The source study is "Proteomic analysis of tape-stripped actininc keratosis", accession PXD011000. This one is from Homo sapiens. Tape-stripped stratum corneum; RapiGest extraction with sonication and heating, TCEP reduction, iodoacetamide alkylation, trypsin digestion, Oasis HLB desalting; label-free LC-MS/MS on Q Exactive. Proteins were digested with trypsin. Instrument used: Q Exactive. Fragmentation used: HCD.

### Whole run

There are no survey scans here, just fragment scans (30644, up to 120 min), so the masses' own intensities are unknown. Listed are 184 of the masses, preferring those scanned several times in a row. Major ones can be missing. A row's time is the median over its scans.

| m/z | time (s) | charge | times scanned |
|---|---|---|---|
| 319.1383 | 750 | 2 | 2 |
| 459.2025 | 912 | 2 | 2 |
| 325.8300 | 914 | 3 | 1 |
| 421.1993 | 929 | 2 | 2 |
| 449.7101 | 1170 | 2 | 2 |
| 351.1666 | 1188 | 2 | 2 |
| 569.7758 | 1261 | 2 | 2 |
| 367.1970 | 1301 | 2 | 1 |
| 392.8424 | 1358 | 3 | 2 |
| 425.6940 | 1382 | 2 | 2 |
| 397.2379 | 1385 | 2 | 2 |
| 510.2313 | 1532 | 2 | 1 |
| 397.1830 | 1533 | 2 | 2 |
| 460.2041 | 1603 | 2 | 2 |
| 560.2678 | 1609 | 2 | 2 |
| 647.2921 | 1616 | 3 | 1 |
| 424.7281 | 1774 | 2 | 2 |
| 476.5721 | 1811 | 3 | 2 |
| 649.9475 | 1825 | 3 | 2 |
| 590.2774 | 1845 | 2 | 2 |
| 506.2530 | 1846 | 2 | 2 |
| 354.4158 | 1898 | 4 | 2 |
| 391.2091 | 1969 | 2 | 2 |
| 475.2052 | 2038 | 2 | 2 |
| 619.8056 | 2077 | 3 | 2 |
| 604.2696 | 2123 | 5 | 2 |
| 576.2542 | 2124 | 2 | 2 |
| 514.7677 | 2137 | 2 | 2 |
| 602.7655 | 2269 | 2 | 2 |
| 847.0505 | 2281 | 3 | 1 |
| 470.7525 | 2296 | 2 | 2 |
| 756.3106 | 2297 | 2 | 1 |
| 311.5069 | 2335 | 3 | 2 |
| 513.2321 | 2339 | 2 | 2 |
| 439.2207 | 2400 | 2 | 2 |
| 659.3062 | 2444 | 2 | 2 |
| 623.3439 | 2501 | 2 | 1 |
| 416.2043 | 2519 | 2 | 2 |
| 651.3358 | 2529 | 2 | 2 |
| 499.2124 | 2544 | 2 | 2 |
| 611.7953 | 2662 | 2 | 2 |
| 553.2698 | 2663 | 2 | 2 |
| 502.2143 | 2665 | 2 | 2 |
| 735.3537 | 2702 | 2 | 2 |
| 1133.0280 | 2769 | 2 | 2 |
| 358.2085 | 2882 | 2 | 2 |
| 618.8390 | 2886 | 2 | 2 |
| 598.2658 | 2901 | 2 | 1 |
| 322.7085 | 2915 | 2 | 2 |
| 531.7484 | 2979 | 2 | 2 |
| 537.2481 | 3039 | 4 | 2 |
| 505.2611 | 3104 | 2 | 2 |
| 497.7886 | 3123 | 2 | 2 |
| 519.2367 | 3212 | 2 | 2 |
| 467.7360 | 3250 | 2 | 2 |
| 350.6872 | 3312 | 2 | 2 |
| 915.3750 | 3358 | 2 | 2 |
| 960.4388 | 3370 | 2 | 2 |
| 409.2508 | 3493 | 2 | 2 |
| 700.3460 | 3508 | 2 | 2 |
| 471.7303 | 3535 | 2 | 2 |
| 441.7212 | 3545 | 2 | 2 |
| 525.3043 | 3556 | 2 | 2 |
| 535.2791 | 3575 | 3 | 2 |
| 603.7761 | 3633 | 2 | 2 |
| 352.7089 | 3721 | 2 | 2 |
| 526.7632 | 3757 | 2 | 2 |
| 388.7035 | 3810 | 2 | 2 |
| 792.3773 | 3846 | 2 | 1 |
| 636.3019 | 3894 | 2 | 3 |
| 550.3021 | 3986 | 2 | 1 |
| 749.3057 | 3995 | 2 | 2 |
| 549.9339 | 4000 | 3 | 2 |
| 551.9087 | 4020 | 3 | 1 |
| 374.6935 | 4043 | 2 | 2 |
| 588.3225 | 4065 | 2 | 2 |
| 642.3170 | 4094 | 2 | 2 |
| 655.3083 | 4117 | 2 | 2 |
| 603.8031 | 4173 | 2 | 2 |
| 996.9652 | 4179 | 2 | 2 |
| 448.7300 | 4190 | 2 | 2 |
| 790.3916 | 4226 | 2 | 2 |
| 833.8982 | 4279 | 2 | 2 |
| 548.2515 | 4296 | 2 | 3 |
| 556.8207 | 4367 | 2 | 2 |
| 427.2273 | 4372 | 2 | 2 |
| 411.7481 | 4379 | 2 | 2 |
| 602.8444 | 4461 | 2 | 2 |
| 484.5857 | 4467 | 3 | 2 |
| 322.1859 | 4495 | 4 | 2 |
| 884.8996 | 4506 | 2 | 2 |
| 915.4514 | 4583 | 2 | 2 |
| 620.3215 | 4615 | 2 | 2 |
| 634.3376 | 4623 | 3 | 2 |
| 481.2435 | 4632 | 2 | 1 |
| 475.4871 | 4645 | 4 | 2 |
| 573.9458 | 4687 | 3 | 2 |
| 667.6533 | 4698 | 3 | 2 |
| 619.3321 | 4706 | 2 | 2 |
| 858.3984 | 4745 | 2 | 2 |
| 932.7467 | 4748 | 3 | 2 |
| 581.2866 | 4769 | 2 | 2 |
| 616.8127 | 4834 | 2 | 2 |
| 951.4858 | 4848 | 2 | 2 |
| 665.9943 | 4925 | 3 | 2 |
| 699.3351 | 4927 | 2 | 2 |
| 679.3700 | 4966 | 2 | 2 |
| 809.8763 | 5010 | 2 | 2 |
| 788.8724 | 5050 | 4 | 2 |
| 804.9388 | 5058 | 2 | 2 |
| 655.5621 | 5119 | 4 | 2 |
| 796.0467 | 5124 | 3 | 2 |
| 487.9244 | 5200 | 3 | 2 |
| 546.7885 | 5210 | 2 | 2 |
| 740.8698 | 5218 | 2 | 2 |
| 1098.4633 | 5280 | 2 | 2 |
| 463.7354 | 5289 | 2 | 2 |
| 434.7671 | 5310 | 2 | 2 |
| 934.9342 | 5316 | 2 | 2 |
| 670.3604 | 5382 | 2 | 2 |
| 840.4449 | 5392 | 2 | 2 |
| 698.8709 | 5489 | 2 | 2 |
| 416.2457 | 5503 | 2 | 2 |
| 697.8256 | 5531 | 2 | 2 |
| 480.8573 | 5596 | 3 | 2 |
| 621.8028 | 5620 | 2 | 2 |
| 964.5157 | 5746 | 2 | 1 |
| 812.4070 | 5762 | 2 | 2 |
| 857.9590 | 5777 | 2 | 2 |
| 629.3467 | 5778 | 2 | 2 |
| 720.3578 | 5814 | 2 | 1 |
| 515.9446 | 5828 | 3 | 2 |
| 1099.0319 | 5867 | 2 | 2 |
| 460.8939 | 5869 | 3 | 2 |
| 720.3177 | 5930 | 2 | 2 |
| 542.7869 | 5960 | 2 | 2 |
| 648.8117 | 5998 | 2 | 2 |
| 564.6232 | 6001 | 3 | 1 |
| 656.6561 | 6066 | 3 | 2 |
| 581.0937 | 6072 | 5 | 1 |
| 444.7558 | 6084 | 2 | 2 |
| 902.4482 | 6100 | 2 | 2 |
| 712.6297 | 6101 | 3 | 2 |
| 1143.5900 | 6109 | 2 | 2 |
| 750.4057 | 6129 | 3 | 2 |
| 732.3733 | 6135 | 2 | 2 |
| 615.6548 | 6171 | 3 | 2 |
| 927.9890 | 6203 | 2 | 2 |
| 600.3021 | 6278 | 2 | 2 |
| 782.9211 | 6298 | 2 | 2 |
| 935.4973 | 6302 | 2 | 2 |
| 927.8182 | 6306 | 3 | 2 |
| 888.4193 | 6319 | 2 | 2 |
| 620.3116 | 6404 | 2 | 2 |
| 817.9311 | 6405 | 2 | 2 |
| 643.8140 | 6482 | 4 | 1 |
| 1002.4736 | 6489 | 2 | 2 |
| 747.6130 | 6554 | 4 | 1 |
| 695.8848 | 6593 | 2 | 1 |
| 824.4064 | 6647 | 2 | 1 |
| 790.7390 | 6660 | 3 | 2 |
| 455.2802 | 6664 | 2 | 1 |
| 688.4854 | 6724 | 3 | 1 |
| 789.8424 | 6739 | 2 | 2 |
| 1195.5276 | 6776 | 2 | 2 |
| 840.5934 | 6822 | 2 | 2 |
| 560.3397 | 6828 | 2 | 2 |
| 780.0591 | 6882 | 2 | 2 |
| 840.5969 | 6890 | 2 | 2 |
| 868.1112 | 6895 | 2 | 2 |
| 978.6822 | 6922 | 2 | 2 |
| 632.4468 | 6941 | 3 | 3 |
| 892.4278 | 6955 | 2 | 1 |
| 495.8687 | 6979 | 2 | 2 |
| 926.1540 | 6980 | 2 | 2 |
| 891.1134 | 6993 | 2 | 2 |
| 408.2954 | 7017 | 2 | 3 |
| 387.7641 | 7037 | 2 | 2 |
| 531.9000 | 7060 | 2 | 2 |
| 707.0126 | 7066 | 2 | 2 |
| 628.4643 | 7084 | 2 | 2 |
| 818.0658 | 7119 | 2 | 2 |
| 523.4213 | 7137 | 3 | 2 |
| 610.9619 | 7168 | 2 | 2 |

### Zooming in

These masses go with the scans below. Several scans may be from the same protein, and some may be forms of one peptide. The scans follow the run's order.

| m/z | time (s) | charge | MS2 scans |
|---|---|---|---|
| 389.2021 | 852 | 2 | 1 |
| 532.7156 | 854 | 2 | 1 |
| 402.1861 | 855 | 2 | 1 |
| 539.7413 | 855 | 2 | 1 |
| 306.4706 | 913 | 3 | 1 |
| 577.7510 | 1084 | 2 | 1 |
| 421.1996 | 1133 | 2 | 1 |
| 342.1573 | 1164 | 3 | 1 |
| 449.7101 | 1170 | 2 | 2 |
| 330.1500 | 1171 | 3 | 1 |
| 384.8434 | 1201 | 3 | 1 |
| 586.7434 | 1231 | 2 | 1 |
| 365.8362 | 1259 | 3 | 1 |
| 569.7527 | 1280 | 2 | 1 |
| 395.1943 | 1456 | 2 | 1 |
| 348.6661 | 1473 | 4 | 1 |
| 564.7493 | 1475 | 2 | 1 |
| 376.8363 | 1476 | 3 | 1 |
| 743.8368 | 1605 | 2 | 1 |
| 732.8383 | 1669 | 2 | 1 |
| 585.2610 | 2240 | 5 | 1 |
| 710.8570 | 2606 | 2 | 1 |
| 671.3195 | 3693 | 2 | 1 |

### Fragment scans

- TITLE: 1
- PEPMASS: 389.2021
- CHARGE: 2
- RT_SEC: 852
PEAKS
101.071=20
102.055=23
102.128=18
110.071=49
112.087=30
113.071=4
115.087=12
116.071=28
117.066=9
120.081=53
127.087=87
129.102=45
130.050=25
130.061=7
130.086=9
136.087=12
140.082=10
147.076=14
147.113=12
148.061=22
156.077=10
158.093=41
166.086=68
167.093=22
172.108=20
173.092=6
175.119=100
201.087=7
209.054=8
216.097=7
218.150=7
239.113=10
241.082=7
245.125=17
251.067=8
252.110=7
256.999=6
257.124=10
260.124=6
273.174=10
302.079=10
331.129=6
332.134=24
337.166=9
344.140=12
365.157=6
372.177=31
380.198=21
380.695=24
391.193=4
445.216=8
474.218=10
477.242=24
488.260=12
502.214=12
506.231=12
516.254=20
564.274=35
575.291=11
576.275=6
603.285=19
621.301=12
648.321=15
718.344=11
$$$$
Fragment matches:
| m/z | ion |
|---|---|
| 175.119 | y1 |
| 477.242 | y5 |
| 564.274 | y6 |
| 445.216 | b4 |
| 516.254 | b5 |
| 603.285 | b6 |
| 158.093 | y1-17 |
| 245.125 | y2-17 |
| 488.260 | a5 |
| 575.291 | a6 |
| 380.198 | precursor-18^2 |
| 216.097 | int(GSA) |
| 112.087 | immonium R-17 |
Candidate peptides:
- (cam)-RSGSASR (low, 60%)

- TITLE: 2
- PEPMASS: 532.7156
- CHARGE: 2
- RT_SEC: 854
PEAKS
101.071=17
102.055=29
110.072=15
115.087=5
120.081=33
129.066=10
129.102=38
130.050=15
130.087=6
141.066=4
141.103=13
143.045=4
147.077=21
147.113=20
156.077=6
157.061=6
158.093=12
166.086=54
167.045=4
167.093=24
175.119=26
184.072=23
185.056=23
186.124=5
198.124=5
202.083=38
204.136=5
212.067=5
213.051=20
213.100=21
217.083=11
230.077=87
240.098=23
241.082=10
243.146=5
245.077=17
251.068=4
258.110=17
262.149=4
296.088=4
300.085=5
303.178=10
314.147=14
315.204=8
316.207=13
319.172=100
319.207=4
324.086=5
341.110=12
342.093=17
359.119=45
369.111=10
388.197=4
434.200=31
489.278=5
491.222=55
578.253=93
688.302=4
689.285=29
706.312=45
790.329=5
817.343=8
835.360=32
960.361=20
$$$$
Fragment matches:
| m/z | ion |
|---|---|
| 175.119 | y1 |
| 262.149 | y2 |
| 319.172 | y3 |
| 434.200 | y4 |
| 491.222 | y5 |
| 578.253 | y6 |
| 706.312 | y7 |
| 835.360 | y8 |
| 230.077 | b2 |
| 359.119 | b3 |
| 158.093 | y1-17 |
| 688.302 | y7-18 |
| 689.285 | y7-17 |
| 817.343 | y8-18 |
| 212.067 | b2-18 |
| 213.051 | b2-17 |
| 341.110 | b3-18 |
| 342.093 | b3-17 |
| 202.083 | a2 |
| 217.083 | int(DE-28) |
| 240.098 | int(EQ-18) |
| 245.077 | int(DE) |
| 258.110 | int(EQ) |
| 101.071 | immonium Q |
| 102.055 | immonium E |
Candidate peptides:
- NDEQSGDGSR (very high, 99%)

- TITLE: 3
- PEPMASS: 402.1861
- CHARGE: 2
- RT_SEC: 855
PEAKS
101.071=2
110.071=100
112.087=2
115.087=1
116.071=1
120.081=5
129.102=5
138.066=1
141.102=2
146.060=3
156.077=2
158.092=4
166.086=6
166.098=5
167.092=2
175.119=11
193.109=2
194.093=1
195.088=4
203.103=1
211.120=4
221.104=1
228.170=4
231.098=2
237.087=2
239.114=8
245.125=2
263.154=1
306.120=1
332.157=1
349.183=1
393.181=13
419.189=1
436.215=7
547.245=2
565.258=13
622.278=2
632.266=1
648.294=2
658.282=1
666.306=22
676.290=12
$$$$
Fragment matches:
| m/z | ion |
|---|---|
| 175.119 | y1 |
| 349.183 | y3 |
| 436.215 | y4 |
| 565.258 | y5 |
| 666.306 | y6 |
| 239.114 | b2 |
| 158.092 | y1-17 |
| 245.125 | y2-17 |
| 332.157 | y3-17 |
| 419.189 | y4-17 |
| 547.245 | y5-18 |
| 648.294 | y6-18 |
| 221.104 | b2-18 |
| 211.120 | a2 |
| 393.181 | precursor-18^2 |
| 203.103 | int(TE-28) |
| 231.098 | int(TE) |
| 110.071 | immonium H |
| 112.087 | immonium R-17 |
Candidate peptides:
- HTESSSR (very high, 99%)

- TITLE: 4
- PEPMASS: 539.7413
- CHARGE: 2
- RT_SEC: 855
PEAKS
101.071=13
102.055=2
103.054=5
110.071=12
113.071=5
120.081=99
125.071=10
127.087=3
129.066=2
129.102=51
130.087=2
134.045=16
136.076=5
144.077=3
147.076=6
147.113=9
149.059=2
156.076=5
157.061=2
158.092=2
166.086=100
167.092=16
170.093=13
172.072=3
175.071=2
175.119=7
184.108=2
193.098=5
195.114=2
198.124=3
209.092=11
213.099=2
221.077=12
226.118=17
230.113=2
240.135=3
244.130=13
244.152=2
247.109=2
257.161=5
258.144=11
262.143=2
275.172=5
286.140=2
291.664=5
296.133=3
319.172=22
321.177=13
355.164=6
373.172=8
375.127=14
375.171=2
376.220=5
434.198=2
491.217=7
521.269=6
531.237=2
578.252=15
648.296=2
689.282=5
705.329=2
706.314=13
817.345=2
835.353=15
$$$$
Fragment matches:
| m/z | ion |
|---|---|
| 175.119 | y1 |
| 319.172 | y3 |
| 434.198 | y4 |
| 491.217 | y5 |
| 578.252 | y6 |
| 706.314 | y7 |
| 835.353 | y8 |
| 244.130 | b2 |
| 373.172 | b3 |
| 817.345 | b8 |
| 158.092 | y1-17 |
| 689.282 | y7-17 |
| 226.118 | b2-18 |
| 355.164 | b3-18 |
| 531.237 | precursor-17^2 |
| 101.071 | immonium Q |
| 102.055 | immonium E |
Candidate peptides:
- DKEQSGDGSR (very high, 99%)

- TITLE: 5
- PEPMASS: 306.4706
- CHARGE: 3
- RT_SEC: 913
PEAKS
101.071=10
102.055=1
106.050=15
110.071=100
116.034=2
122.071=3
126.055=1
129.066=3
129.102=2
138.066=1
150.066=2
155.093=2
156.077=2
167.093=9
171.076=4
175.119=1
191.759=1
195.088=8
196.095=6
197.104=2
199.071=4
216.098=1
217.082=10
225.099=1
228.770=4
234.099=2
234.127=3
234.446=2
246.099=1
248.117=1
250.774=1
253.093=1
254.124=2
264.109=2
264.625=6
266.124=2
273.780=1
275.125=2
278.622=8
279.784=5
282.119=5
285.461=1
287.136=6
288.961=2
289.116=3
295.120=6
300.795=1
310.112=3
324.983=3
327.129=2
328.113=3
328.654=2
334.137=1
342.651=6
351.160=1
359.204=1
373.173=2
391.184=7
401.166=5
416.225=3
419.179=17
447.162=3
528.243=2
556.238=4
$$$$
Fragment matches:
| m/z | ion |
|---|---|
| 106.050 | y1 |
| 195.088 | b2 |
| 282.119 | b3 |
| 419.179 | b4 |
| 556.238 | b5 |
| 278.622 | b5^2 |
| 342.651 | b6^2 |
| 216.098 | y2-18 |
| 217.082 | y2-17 |
| 264.109 | b3-18 |
| 401.166 | b4-18 |
| 334.137 | b6-17^2 |
| 167.093 | a2 |
| 254.124 | a3 |
| 391.184 | a4 |
| 528.243 | a5 |
| 300.795 | precursor-17^3 |
| 197.104 | int(SH-28) |
| 225.099 | int(SH) |
| 266.124 | int(HQ) |
| 275.125 | int(HH) |
| 101.071 | immonium Q |
| 110.071 | immonium H |
Candidate peptides:
- HGSHHQQS (very high, 98%)

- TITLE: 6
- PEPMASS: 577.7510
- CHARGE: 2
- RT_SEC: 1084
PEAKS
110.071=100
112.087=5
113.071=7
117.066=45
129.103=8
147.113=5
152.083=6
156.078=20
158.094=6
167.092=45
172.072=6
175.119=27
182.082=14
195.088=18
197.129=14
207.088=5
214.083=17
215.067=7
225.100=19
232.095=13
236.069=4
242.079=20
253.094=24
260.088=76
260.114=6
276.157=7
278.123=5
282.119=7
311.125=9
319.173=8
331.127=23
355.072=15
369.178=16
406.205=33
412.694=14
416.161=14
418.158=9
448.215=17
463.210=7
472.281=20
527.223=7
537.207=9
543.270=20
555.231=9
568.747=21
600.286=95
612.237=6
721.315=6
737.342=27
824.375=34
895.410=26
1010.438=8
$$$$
Fragment matches:
| m/z | ion |
|---|---|
| 175.119 | y1 |
| 319.173 | y3 |
| 406.205 | y4 |
| 543.270 | y5 |
| 600.286 | y6 |
| 737.342 | y7 |
| 369.178 | y7^2 |
| 824.375 | y8 |
| 412.694 | y8^2 |
| 895.410 | y9 |
| 448.215 | y9^2 |
| 1010.438 | y10 |
| 260.088 | b2 |
| 331.127 | b3 |
| 418.158 | b4 |
| 612.237 | b6 |
| 158.094 | y1-17 |
| 242.079 | b2-18 |
| 537.207 | b5-18 |
| 117.066 | a1 |
| 232.095 | a2 |
| 568.747 | precursor-18^2 |
| 167.092 | int(HG-28) |
| 195.088 | int(HG) |
| 207.088 | int(SH-18) |
| 225.100 | int(SH) |
| 282.119 | int(SHG) |
| 110.071 | immonium H |
| 112.087 | immonium R-17 |
Candidate peptides:
- (cam)-SDASHGHSGSR (high, 90%)

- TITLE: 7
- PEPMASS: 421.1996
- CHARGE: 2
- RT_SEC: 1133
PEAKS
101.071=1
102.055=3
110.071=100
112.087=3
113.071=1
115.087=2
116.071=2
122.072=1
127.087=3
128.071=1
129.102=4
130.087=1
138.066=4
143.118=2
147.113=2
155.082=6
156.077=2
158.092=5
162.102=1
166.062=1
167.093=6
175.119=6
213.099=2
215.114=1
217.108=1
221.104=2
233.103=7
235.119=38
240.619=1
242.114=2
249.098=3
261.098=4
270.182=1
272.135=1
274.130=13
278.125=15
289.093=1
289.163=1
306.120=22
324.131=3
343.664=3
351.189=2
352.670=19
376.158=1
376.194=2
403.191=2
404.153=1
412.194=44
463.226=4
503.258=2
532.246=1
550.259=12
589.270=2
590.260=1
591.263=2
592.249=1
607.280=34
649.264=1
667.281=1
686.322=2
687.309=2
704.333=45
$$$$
Fragment matches:
| m/z | ion |
|---|---|
| 175.119 | y1 |
| 289.163 | y3 |
| 376.194 | y4 |
| 463.226 | y5 |
| 550.259 | y6 |
| 607.280 | y7 |
| 704.333 | y8 |
| 352.670 | y8^2 |
| 235.119 | b2 |
| 667.281 | b8 |
| 158.092 | y1-17 |
| 215.114 | y2-17 |
| 272.135 | y3-17 |
| 532.246 | y6-18 |
| 589.270 | y7-18 |
| 686.322 | y8-18 |
| 687.309 | y8-17 |
| 343.664 | y8-18^2 |
| 217.108 | b2-18 |
| 274.130 | b3-18 |
| 592.249 | b7-18 |
| 649.264 | b8-18 |
| 412.194 | precursor-18^2 |
| 127.087 | int(PG-28) |
| 155.082 | int(PG) |
| 242.114 | int(PGS) |
| 110.071 | immonium H |
| 112.087 | immonium R-17 |
Candidate peptides:
- HPGSSSGGR (very high, 99%)

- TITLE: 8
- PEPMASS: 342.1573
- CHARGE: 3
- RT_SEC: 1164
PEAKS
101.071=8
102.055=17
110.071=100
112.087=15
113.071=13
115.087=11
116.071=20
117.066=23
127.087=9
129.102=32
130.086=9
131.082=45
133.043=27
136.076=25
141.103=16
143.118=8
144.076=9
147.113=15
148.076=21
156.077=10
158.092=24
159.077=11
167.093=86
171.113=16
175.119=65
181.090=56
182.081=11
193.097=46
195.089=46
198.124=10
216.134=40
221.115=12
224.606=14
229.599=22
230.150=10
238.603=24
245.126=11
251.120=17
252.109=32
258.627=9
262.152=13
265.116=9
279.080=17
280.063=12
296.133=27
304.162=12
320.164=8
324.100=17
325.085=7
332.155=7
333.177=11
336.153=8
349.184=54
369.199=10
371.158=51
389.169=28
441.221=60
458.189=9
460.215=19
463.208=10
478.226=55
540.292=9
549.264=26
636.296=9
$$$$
Fragment matches:
| m/z | ion |
|---|---|
| 175.119 | y1 |
| 262.152 | y2 |
| 349.184 | y3 |
| 478.226 | y4 |
| 549.264 | y5 |
| 636.296 | y6 |
| 195.089 | b2 |
| 252.109 | b3 |
| 389.169 | b4 |
| 238.603 | b5^2 |
| 158.092 | y1-17 |
| 245.126 | y2-17 |
| 332.155 | y3-17 |
| 460.215 | y4-18 |
| 371.158 | b4-18 |
| 458.189 | b5-18 |
| 229.599 | b5-18^2 |
| 265.116 | b6-18^2 |
| 167.093 | a2 |
| 336.153 | precursor-18^3 |
| 131.082 | int(SA-28) |
| 159.077 | int(SA) |
| 102.055 | immonium E |
| 110.071 | immonium H |
| 112.087 | immonium R-17 |
Candidate peptides:
- GHGHSAESSR (very high, 99%)

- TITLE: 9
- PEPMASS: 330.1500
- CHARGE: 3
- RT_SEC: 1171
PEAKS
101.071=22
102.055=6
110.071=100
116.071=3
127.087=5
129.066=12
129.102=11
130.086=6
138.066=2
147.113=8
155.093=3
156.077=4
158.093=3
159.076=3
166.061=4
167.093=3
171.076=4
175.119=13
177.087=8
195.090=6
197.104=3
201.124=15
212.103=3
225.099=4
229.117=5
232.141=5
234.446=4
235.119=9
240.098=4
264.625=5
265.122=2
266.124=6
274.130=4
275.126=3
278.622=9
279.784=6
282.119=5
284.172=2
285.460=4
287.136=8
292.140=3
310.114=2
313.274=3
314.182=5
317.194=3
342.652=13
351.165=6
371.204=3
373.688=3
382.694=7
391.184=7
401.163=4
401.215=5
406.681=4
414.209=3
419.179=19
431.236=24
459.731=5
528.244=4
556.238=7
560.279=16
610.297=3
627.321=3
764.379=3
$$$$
Relative to scan 5, this peptide measures about 71.04 Da heavier. Recurring here: scan 5's b2, b3, b4, b5, b5^2 and b6^2. Shifted by that mass: that scan's y1 to 177.087 (y2 here).
Fragment matches:
| m/z | ion |
|---|---|
| 177.087 | y2 |
| 195.090 | b2 |
| 282.119 | b3 |
| 419.179 | b4 |
| 556.238 | b5 |
| 278.622 | b5^2 |
| 342.652 | b6^2 |
| 406.681 | b7^2 |
| 159.076 | y2-18 |
| 287.136 | y3-18 |
| 401.163 | b4-18 |
| 167.093 | a2 |
| 391.184 | a4 |
| 528.244 | a5 |
| 101.071 | immonium Q |
| 110.071 | immonium H |
Candidate peptides:
- HGSHHQQSA (very high, 99%)

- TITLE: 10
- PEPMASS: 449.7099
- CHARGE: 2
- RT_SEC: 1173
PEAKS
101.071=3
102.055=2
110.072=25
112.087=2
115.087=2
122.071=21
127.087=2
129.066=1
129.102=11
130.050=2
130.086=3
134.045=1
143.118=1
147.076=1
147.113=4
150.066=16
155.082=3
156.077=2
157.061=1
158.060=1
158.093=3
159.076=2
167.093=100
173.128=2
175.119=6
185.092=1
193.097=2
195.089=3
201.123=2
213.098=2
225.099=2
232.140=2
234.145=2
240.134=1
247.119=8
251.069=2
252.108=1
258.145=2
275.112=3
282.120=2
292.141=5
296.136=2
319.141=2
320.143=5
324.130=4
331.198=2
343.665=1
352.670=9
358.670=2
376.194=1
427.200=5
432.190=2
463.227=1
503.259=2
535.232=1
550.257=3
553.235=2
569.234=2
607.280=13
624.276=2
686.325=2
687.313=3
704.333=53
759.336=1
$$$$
Compared with scan 7, the neutral mass is about 57.02 Da heavier. Shared peaks include scan 7's y1, y4, y5, y6, y7, y8 and y8^2. Moved by the same mass: that scan's b2 to 292.141 (b3 here).
Fragment matches:
| m/z | ion |
|---|---|
| 175.119 | y1 |
| 232.140 | y2 |
| 376.194 | y4 |
| 463.227 | y5 |
| 550.257 | y6 |
| 607.280 | y7 |
| 704.333 | y8 |
| 352.670 | y8^2 |
| 195.089 | b2 |
| 292.141 | b3 |
| 158.093 | y1-17 |
| 686.325 | y8-18 |
| 687.313 | y8-17 |
| 343.665 | y8-18^2 |
| 167.093 | a2 |
| 127.087 | int(PG-28) |
| 155.082 | int(PG) |
| 110.072 | immonium H |
| 112.087 | immonium R-17 |
Candidate peptides:
- GHPGSSSGGR (very high, 99%)

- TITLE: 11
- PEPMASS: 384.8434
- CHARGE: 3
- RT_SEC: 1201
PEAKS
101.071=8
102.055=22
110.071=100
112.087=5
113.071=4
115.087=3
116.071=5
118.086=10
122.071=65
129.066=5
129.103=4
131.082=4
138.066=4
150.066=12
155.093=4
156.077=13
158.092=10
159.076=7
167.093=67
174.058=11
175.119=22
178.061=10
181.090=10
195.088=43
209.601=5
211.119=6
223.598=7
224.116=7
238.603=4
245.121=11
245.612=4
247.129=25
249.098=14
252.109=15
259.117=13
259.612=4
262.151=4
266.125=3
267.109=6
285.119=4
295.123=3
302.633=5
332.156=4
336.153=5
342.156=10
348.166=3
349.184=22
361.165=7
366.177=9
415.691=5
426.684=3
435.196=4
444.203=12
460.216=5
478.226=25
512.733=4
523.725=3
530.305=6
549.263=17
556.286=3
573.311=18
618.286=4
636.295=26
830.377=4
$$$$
Relative to scan 8, the neutral mass is about 128.06 Da heavier. Shared peaks include scan 8's y1, y2, y3, y4, y5 and y6. Shifted by that mass, divided by the ion's charge: that scan's b5^2 to 302.633 (b6^2 here).
Fragment matches:
| m/z | ion |
|---|---|
| 175.119 | y1 |
| 262.151 | y2 |
| 349.184 | y3 |
| 478.226 | y4 |
| 549.263 | y5 |
| 636.295 | y6 |
| 830.377 | y7 |
| 415.691 | y7^2 |
| 444.203 | y8^2 |
| 512.733 | y9^2 |
| 342.156 | y9^3 |
| 361.165 | y10^3 |
| 129.066 | b2 |
| 266.125 | b3 |
| 259.117 | b5^2 |
| 302.633 | b6^2 |
| 158.092 | y1-17 |
| 245.121 | y2-17 |
| 332.156 | y3-17 |
| 460.216 | y4-18 |
| 618.286 | y6-18 |
| 435.196 | y8-18^2 |
| 101.071 | a2 |
| 252.109 | int(GHG) |
| 102.055 | immonium E |
| 110.071 | immonium H |
| 112.087 | immonium R-17 |
Candidate peptides:
- AGHGH(cam)SAESSR (high, 85%)

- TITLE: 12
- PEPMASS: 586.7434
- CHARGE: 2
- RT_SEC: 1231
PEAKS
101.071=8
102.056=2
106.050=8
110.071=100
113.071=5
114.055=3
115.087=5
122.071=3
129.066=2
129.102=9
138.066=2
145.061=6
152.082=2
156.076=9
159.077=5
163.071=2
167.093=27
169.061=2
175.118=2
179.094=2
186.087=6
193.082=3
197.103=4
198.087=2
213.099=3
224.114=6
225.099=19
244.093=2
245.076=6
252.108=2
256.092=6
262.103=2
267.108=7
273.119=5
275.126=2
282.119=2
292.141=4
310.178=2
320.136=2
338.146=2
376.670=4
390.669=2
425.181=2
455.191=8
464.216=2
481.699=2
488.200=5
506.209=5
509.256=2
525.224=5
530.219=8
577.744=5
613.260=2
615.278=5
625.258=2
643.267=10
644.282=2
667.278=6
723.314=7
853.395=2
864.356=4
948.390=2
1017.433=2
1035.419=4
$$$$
Fragment matches:
| m/z | ion |
|---|---|
| 106.050 | y1 |
| 193.082 | y2 |
| 530.219 | y5 |
| 667.278 | y6 |
| 948.390 | y9 |
| 1035.419 | y10 |
| 225.099 | b2 |
| 282.119 | b3 |
| 506.209 | b5 |
| 643.267 | b6 |
| 390.669 | b7^2 |
| 455.191 | b8^2 |
| 488.200 | b5-18 |
| 625.258 | b6-18 |
| 481.699 | b9-18^2 |
| 197.103 | a2 |
| 615.278 | a6 |
| 577.744 | precursor-18^2 |
| 145.061 | int(SG) |
| 159.077 | int(AS) |
| 267.108 | int(HE) |
| 275.126 | int(HH) |
| 320.136 | int(HEA-18) |
| 338.146 | int(HEA) |
| 102.056 | immonium E |
| 110.071 | immonium H |
Candidate peptides:
- HSGSHHHEASS (very high, 99%)

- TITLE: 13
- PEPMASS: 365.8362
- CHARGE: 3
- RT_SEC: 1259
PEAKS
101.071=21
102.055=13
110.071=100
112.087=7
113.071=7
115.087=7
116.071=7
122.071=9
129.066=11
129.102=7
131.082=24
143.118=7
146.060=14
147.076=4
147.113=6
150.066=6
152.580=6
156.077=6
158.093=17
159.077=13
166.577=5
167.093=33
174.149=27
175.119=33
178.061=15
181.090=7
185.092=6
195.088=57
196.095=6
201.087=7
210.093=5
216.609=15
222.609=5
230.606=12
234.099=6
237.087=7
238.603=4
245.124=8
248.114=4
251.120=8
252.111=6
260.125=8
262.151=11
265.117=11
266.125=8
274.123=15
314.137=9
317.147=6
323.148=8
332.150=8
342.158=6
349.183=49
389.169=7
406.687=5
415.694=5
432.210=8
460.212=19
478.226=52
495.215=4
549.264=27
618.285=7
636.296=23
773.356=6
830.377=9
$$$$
Against scan 11, the neutral mass is about 57.02 Da lighter. Shared peaks include scan 11's b2, b3, y1, y2, y3, y4, y5 and y6. Moved by the same mass, divided by the ion's charge: that scan's b5^2 to 230.606, b6^2 to 274.123, y7 to 773.356, y8^2 to 415.694, y10^3 to 342.158.
Fragment matches:
| m/z | ion |
|---|---|
| 175.119 | y1 |
| 262.151 | y2 |
| 349.183 | y3 |
| 478.226 | y4 |
| 549.264 | y5 |
| 636.296 | y6 |
| 773.356 | y7 |
| 830.377 | y8 |
| 415.694 | y8^2 |
| 342.158 | y10^3 |
| 129.066 | b2 |
| 266.125 | b3 |
| 323.148 | b4 |
| 230.606 | b5^2 |
| 274.123 | b6^2 |
| 158.093 | y1-17 |
| 245.124 | y2-17 |
| 406.687 | y8-18^2 |
| 248.114 | b3-18 |
| 265.117 | b6-18^2 |
| 101.071 | a2 |
| 131.082 | int(SA-28) |
| 159.077 | int(SA) |
| 167.093 | int(GH-28) |
| 195.088 | int(GH) |
| 201.087 | int(AE) |
| 252.111 | int(GHG) |
| 332.150 | int(HGH) |
| 389.169 | int(GHGH) |
| 102.055 | immonium E |
| 110.071 | immonium H |
| 112.087 | immonium R-17 |
Candidate peptides:
- AGHGHSAESSR (very high, 99%)

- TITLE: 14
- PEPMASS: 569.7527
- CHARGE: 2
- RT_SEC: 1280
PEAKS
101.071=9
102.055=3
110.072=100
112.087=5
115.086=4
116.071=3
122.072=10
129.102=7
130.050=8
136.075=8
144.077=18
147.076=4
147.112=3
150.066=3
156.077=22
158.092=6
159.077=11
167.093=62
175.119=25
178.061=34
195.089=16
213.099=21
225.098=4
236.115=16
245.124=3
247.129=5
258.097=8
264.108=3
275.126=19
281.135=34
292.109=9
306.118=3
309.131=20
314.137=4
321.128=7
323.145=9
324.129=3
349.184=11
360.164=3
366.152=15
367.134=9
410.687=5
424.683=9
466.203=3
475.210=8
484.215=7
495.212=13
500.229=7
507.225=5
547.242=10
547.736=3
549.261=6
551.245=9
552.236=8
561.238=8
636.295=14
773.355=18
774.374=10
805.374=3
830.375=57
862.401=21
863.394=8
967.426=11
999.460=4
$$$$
Against scan 11, the neutral mass is about 14.02 Da lighter. Recurring here: that scan's y1, y3, y5 and y6.
Fragment matches:
| m/z | ion |
|---|---|
| 175.119 | y1 |
| 349.184 | y3 |
| 549.261 | y5 |
| 636.295 | y6 |
| 773.355 | y7 |
| 830.375 | y8 |
| 967.426 | y9 |
| 309.131 | b3 |
| 366.152 | b4 |
| 158.092 | y1-17 |
| 245.124 | y2-17 |
| 475.210 | y9-18^2 |
| 144.077 | a2 |
| 281.135 | a3 |
| 561.238 | precursor-17^2 |
| 159.077 | int(SA) |
| 167.093 | int(GH-28) |
| 195.089 | int(GH) |
| 225.098 | int(HS) |
| 102.055 | immonium E |
| 110.072 | immonium H |
| 112.087 | immonium R-17 |
Candidate peptides:
- (carb)-AGHGHSAESSR (high, 85%)

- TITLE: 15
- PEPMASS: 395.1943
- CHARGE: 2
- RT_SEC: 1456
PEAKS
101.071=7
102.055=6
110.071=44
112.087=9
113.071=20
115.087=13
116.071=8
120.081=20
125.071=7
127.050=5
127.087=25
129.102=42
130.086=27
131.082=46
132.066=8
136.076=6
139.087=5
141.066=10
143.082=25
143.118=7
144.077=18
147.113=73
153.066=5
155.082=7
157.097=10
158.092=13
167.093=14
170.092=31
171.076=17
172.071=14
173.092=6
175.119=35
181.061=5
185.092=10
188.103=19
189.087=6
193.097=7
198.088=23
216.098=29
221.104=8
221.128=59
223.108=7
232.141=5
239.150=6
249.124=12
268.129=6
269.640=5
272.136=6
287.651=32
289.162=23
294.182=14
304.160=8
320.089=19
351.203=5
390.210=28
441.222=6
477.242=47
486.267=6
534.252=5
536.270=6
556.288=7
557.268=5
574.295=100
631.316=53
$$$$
Fragment matches:
| m/z | ion |
|---|---|
| 175.119 | y1 |
| 232.141 | y2 |
| 289.162 | y3 |
| 390.210 | y4 |
| 477.242 | y5 |
| 574.295 | y6 |
| 287.651 | y6^2 |
| 631.316 | y7 |
| 216.098 | b2 |
| 158.092 | y1-17 |
| 272.136 | y3-17 |
| 556.288 | y6-18 |
| 557.268 | y6-17 |
| 198.088 | b2-18 |
| 131.082 | a1 |
| 188.103 | a2 |
| 127.087 | int(GP-28) |
| 155.082 | int(GP) |
| 157.097 | int(PS-28) |
| 171.076 | int(ST-18) |
| 185.092 | int(PS) |
| 189.087 | int(ST) |
| 112.087 | immonium R-17 |
Candidate peptides:
- (cam)-TGPSTGGR (high, 85%)

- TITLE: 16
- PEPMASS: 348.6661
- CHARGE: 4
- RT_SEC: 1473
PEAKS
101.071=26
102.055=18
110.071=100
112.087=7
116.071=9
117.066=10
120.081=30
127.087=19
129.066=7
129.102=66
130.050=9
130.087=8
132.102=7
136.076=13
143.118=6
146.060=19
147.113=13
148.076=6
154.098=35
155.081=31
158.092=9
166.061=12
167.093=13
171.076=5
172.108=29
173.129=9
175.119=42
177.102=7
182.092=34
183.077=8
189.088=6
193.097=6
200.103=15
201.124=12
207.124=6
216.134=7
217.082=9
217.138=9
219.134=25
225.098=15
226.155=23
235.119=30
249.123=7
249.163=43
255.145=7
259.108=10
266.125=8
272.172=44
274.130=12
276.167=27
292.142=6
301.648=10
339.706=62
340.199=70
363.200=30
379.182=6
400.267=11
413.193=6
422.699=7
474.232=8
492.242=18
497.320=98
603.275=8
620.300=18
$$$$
Fragment matches:
| m/z | ion |
|---|---|
| 175.119 | y1 |
| 276.167 | y2 |
| 363.200 | y3 |
| 492.242 | y4 |
| 620.300 | y5 |
| 379.182 | y6^2 |
| 422.699 | y7^2 |
| 413.193 | y10^3 |
| 155.081 | b2 |
| 292.142 | b3 |
| 158.092 | y1-17 |
| 474.232 | y4-18 |
| 603.275 | y5-17 |
| 301.648 | y5-18^2 |
| 274.130 | b3-18 |
| 127.087 | a2 |
| 101.071 | immonium Q |
| 102.055 | immonium E |
| 110.071 | immonium H |
| 112.087 | immonium R-17 |
Candidate peptides:
- GPHQQSHQESTR (very high, 99%)

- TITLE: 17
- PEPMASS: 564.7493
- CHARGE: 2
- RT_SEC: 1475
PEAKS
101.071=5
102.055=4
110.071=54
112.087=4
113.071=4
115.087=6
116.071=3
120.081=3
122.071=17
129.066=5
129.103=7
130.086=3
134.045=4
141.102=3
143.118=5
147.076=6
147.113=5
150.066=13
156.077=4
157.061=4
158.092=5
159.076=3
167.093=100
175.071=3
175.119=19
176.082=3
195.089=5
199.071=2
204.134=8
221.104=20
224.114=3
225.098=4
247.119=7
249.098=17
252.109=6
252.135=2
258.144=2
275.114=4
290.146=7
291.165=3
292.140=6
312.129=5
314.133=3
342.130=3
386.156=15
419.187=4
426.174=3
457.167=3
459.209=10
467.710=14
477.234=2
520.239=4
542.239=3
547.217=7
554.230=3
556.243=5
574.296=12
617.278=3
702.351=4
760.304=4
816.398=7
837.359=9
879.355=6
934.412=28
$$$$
Fragment matches:
| m/z | ion |
|---|---|
| 175.119 | y1 |
| 290.146 | y2 |
| 419.187 | y3 |
| 556.243 | y4 |
| 837.359 | y7 |
| 934.412 | y8 |
| 467.710 | y8^2 |
| 195.089 | b1 |
| 292.140 | b2 |
| 158.092 | y1-17 |
| 167.093 | a1 |
| 225.098 | int(SH) |
| 102.055 | immonium E |
| 110.071 | immonium H |
| 112.087 | immonium R-17 |
Candidate peptides:
- (cam)-HPGSHHEDR (low, 55%)
- H(cam)PGSHHEDR (very low, 35%)

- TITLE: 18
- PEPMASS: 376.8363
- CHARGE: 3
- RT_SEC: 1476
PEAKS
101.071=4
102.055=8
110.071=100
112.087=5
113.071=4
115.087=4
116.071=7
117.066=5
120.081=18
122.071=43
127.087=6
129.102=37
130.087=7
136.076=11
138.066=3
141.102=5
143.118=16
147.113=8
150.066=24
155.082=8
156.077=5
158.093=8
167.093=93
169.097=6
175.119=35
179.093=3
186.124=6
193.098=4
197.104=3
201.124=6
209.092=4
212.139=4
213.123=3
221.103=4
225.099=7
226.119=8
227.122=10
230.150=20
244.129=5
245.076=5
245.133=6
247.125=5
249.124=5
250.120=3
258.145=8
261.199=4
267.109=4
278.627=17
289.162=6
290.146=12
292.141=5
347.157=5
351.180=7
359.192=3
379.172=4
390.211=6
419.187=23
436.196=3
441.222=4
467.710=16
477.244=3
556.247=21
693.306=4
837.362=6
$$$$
Fragment matches:
| m/z | ion |
|---|---|
| 175.119 | y1 |
| 290.146 | y2 |
| 419.187 | y3 |
| 556.247 | y4 |
| 278.627 | y4^2 |
| 693.306 | y5 |
| 347.157 | y5^2 |
| 837.362 | y7 |
| 467.710 | y8^2 |
| 292.141 | b2 |
| 436.196 | b4 |
| 158.093 | y1-17 |
| 167.093 | a1 |
| 127.087 | int(PG-28) |
| 155.082 | int(PG) |
| 197.104 | int(SH-28) |
| 225.099 | int(SH) |
| 245.076 | int(ED) |
| 267.109 | int(HE) |
| 379.172 | int(PGSH) |
| 102.055 | immonium E |
| 110.071 | immonium H |
| 112.087 | immonium R-17 |
Candidate peptides:
- (cam)-HPGSHHEDR (low, 60%)
- H(cam)PGSHHEDR (very low, 30%)

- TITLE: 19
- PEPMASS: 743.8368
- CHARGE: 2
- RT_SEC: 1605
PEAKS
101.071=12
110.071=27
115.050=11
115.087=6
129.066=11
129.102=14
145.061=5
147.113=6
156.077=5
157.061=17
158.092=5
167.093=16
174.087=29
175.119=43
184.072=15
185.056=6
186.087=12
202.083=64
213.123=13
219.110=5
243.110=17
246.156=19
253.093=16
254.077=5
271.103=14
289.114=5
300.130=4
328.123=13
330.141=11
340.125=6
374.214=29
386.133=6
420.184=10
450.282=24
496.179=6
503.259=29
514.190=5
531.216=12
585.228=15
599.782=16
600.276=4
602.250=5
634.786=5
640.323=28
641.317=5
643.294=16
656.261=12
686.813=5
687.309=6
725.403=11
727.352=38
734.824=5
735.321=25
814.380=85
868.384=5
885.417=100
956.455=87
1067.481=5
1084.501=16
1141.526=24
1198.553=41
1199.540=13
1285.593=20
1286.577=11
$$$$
Fragment matches:
| m/z | ion |
|---|---|
| 175.119 | y1 |
| 246.156 | y2 |
| 374.214 | y3 |
| 503.259 | y4 |
| 640.323 | y5 |
| 727.352 | y6 |
| 814.380 | y7 |
| 885.417 | y8 |
| 956.455 | y9 |
| 1084.501 | y10 |
| 1141.526 | y11 |
| 1198.553 | y12 |
| 599.782 | y12^2 |
| 1285.593 | y13 |
| 643.294 | y13^2 |
| 686.813 | y14^2 |
| 202.083 | b2 |
| 289.114 | b3 |
| 531.216 | b6 |
| 602.250 | b7 |
| 158.092 | y1-17 |
| 868.384 | y8-17 |
| 1067.481 | y10-17 |
| 634.786 | y13-17^2 |
| 184.072 | b2-18 |
| 185.056 | b2-17 |
| 271.103 | b3-18 |
| 328.123 | b4-18 |
| 386.133 | b5-17 |
| 514.190 | b6-17 |
| 585.228 | b7-17 |
| 656.261 | b8-17 |
| 174.087 | a2 |
| 734.824 | precursor-18^2 |
| 735.321 | precursor-17^2 |
| 115.050 | int(GG) |
| 145.061 | int(SG) |
| 186.087 | int(GQ) |
| 243.110 | int(GGQ) |
| 330.141 | int(SGGQ) |
| 101.071 | immonium Q |
| 110.071 | immonium H |
| 687.309 | y14^2 13C |
Candidate peptides:
- NSSGGQAASSHEQAR (very high, 99%)

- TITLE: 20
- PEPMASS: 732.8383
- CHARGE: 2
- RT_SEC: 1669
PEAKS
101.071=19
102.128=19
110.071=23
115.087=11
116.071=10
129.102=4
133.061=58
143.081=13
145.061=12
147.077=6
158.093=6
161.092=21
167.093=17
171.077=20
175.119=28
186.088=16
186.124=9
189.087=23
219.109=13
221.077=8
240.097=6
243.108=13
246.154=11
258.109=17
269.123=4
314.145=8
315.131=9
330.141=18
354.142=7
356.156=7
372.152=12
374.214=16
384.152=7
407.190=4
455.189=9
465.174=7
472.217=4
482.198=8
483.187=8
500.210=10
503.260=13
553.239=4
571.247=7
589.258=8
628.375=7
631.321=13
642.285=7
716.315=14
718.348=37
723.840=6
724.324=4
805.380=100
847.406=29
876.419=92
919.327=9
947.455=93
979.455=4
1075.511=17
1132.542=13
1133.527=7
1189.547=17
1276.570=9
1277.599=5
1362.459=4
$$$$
Fragment matches:
| m/z | ion |
|---|---|
| 175.119 | y1 |
| 246.154 | y2 |
| 374.214 | y3 |
| 503.260 | y4 |
| 631.321 | y5 |
| 718.348 | y6 |
| 805.380 | y7 |
| 876.419 | y8 |
| 947.455 | y9 |
| 1075.511 | y10 |
| 1132.542 | y11 |
| 1189.547 | y12 |
| 189.087 | b2 |
| 589.258 | b7 |
| 158.093 | y1-17 |
| 171.077 | b2-18 |
| 258.109 | b3-18 |
| 315.131 | b4-18 |
| 372.152 | b5-18 |
| 500.210 | b6-18 |
| 571.247 | b7-18 |
| 642.285 | b8-18 |
| 161.092 | a2 |
| 723.840 | precursor-18^2 |
| 724.324 | precursor-17^2 |
| 115.087 | int(AA-28) |
| 143.081 | int(AA) |
| 145.061 | int(SG) |
| 186.088 | int(GQ) |
| 243.108 | int(GGQ) |
| 314.145 | int(GGQA) |
| 330.141 | int(SGGQ) |
| 101.071 | immonium Q |
Candidate peptides:
- TSSGGQAASSQEQAR (very high, 99%)

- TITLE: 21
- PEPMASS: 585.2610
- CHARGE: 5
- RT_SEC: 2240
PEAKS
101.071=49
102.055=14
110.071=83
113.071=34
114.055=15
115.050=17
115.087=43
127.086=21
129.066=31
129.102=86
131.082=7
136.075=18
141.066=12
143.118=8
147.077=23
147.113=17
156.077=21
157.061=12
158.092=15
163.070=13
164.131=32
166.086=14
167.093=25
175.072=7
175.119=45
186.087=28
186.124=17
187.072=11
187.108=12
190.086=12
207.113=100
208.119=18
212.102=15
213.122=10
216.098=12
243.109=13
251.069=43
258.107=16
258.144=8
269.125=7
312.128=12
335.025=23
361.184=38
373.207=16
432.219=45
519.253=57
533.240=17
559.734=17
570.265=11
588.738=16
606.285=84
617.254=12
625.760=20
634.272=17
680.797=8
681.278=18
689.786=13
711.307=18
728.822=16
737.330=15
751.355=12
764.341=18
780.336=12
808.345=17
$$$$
Fragment matches:
| m/z | ion |
|---|---|
| 175.119 | y1 |
| 361.184 | y3 |
| 432.219 | y4 |
| 519.253 | y5 |
| 606.285 | y6 |
| 737.330 | y14^2 |
| 216.098 | b2 |
| 625.760 | b13^2 |
| 689.786 | b14^2 |
| 158.092 | y1-17 |
| 728.822 | y14-17^2 |
| 764.341 | y15-17^2 |
| 559.734 | b11-18^2 |
| 588.738 | b12-17^2 |
| 617.254 | b13-17^2 |
| 681.278 | b14-17^2 |
| 101.071 | a1 |
| 243.109 | int(GGQ) |
| 258.107 | int(AGE) |
| 312.128 | int(SSH) |
| 102.055 | immonium E |
| 110.071 | immonium H |
Candidate peptides:
- QSGTHHAENSSGGQAASSHEQ(deam)ARSSAGER (moderate, 70%)
- QSGTHHAEN(deam)SSGGQAASSHEQARSSAGER (very low, 10%)
- QSGTHHAENSSGGQ(deam)AASSHEQARSSAGER (very low, 5%)

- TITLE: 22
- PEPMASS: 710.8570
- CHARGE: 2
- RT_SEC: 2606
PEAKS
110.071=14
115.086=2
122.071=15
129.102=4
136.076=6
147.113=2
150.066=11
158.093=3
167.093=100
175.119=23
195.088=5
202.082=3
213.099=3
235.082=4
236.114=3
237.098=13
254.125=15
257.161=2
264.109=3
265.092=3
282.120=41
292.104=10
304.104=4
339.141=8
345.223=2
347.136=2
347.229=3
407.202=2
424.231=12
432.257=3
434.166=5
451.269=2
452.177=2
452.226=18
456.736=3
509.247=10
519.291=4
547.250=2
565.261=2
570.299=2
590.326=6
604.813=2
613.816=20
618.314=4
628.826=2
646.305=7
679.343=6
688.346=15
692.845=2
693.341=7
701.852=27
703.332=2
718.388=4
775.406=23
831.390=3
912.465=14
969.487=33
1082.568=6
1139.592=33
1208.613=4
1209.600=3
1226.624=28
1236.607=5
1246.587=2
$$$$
Fragment matches:
| m/z | ion |
|---|---|
| 175.119 | y1 |
| 345.223 | y3 |
| 432.257 | y4 |
| 519.291 | y5 |
| 590.326 | y6 |
| 718.388 | y7 |
| 775.406 | y8 |
| 912.465 | y9 |
| 456.736 | y9^2 |
| 969.487 | y10 |
| 1082.568 | y11 |
| 1139.592 | y12 |
| 570.299 | y12^2 |
| 1226.624 | y13 |
| 613.816 | y13^2 |
| 282.120 | b2 |
| 339.141 | b3 |
| 452.226 | b4 |
| 509.247 | b5 |
| 646.305 | b6 |
| 703.332 | b7 |
| 831.390 | b8 |
| 1246.587 | b13 |
| 158.093 | y1-17 |
| 257.161 | y2-17 |
| 1208.613 | y13-18 |
| 1209.600 | y13-17 |
| 604.813 | y13-18^2 |
| 264.109 | b2-18 |
| 565.261 | b12-18^2 |
| 167.093 | a1 |
| 254.125 | a2 |
| 424.231 | a4 |
| 618.314 | a6 |
| 701.852 | precursor-18^2 |
| 195.088 | int(GH) |
| 110.071 | immonium H |
Candidate peptides:
- H(cam)SGIGHGQASSAVR (low, 55%)
- (cam)-HSGIGHGQASSAVR (very low, 35%)

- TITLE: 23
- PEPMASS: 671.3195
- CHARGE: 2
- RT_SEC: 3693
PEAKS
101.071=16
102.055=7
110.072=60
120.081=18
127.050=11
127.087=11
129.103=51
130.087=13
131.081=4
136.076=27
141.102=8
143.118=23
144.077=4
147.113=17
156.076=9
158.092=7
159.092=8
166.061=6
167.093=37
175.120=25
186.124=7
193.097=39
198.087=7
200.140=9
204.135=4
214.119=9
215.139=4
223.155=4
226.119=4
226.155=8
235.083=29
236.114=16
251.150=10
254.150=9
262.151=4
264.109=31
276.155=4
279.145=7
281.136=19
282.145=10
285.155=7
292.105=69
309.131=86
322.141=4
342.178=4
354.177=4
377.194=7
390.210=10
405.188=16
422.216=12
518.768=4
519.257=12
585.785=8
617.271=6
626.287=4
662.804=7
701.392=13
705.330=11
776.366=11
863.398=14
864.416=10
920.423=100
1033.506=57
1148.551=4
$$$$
Fragment matches:
| m/z | ion |
|---|---|
| 175.120 | y1 |
| 262.151 | y2 |
| 390.210 | y3 |
| 519.257 | y4 |
| 705.330 | y5 |
| 776.366 | y6 |
| 863.398 | y7 |
| 920.423 | y8 |
| 1033.506 | y9 |
| 585.785 | y10^2 |
| 309.131 | b2 |
| 422.216 | b3 |
| 158.092 | y1-17 |
| 292.105 | b2-17 |
| 405.188 | b3-17 |
| 144.077 | a1 |
| 281.136 | a2 |
| 662.804 | precursor-17^2 |
| 223.155 | int(HL-28) |
| 251.150 | int(HL) |
| 101.071 | immonium Q |
| 102.055 | immonium E |
| 110.072 | immonium H |
| 159.092 | immonium W |
Candidate peptides:
- (cam)-NHLGSAWEQSR (moderate, 65%)
- NH(cam)LGSAWEQSR (very low, 15%)

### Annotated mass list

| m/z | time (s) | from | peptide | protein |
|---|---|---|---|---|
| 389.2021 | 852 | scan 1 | (cam)-RSGSASR (uncertain) | FLG, if the peptide is right |
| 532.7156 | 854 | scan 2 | NDEQSGDGSR | FLG |
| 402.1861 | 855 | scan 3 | HTESSSR | FLG |
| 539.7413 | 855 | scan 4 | DKEQSGDGSR | FLG |
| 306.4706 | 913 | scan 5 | HGSHHQQS | FLG |
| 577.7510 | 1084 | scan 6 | (cam)-SDASHGHSGSR | FLG |
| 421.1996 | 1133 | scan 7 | HPGSSSGGR | FLG |
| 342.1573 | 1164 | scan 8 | GHGHSAESSR | FLG |
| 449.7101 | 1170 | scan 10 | GHPGSSSGGR | FLG |
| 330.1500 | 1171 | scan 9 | HGSHHQQSA | FLG |
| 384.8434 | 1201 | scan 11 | AGHGH(cam)SAESSR | FLG |
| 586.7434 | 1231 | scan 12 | HSGSHHHEASS | FLG |
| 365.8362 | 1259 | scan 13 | AGHGHSAESSR | FLG |
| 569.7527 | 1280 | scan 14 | (carb)-AGHGHSAESSR | FLG |
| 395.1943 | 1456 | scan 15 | (cam)-TGPSTGGR | FLG |
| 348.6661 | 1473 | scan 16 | GPHQQSHQESTR | FLG |
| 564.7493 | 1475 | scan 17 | (cam)-HPGSHHEDR (site uncertain) | FLG |
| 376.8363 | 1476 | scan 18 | (cam)-HPGSHHEDR (site uncertain) | FLG |
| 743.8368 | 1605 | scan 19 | NSSGGQAASSHEQAR | FLG |
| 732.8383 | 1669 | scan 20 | TSSGGQAASSQEQAR | FLG |
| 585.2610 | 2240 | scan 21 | QSGTHHAENSSGGQAASSHEQ(deam)ARSSAGER (uncertain) | FLG |
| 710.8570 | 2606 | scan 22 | H(cam)SGIGHGQASSAVR (site uncertain) | FLG |
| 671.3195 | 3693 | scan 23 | (cam)-NHLGSAWEQSR (uncertain) | FLG, if the peptide is right |

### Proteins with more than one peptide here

- Scans 2, 3, 4, 5, 6, 7, 8, 9, 10, 11, 12, 13, 14, 15, 16, 17, 18, 19, 20, 21 and 22: 18 peptides of Filaggrin (FLG, P20930). These scans cover residues 1660-1674, 1741-1752, 1782-1789, 1956-1964, 1981-1987, 2019-2032, 2195-2215, 2290-2338, 2464-2473, 2501-2511 and 2519-2528 of its 4061 residues. Scans 1 and 23 may belong here too.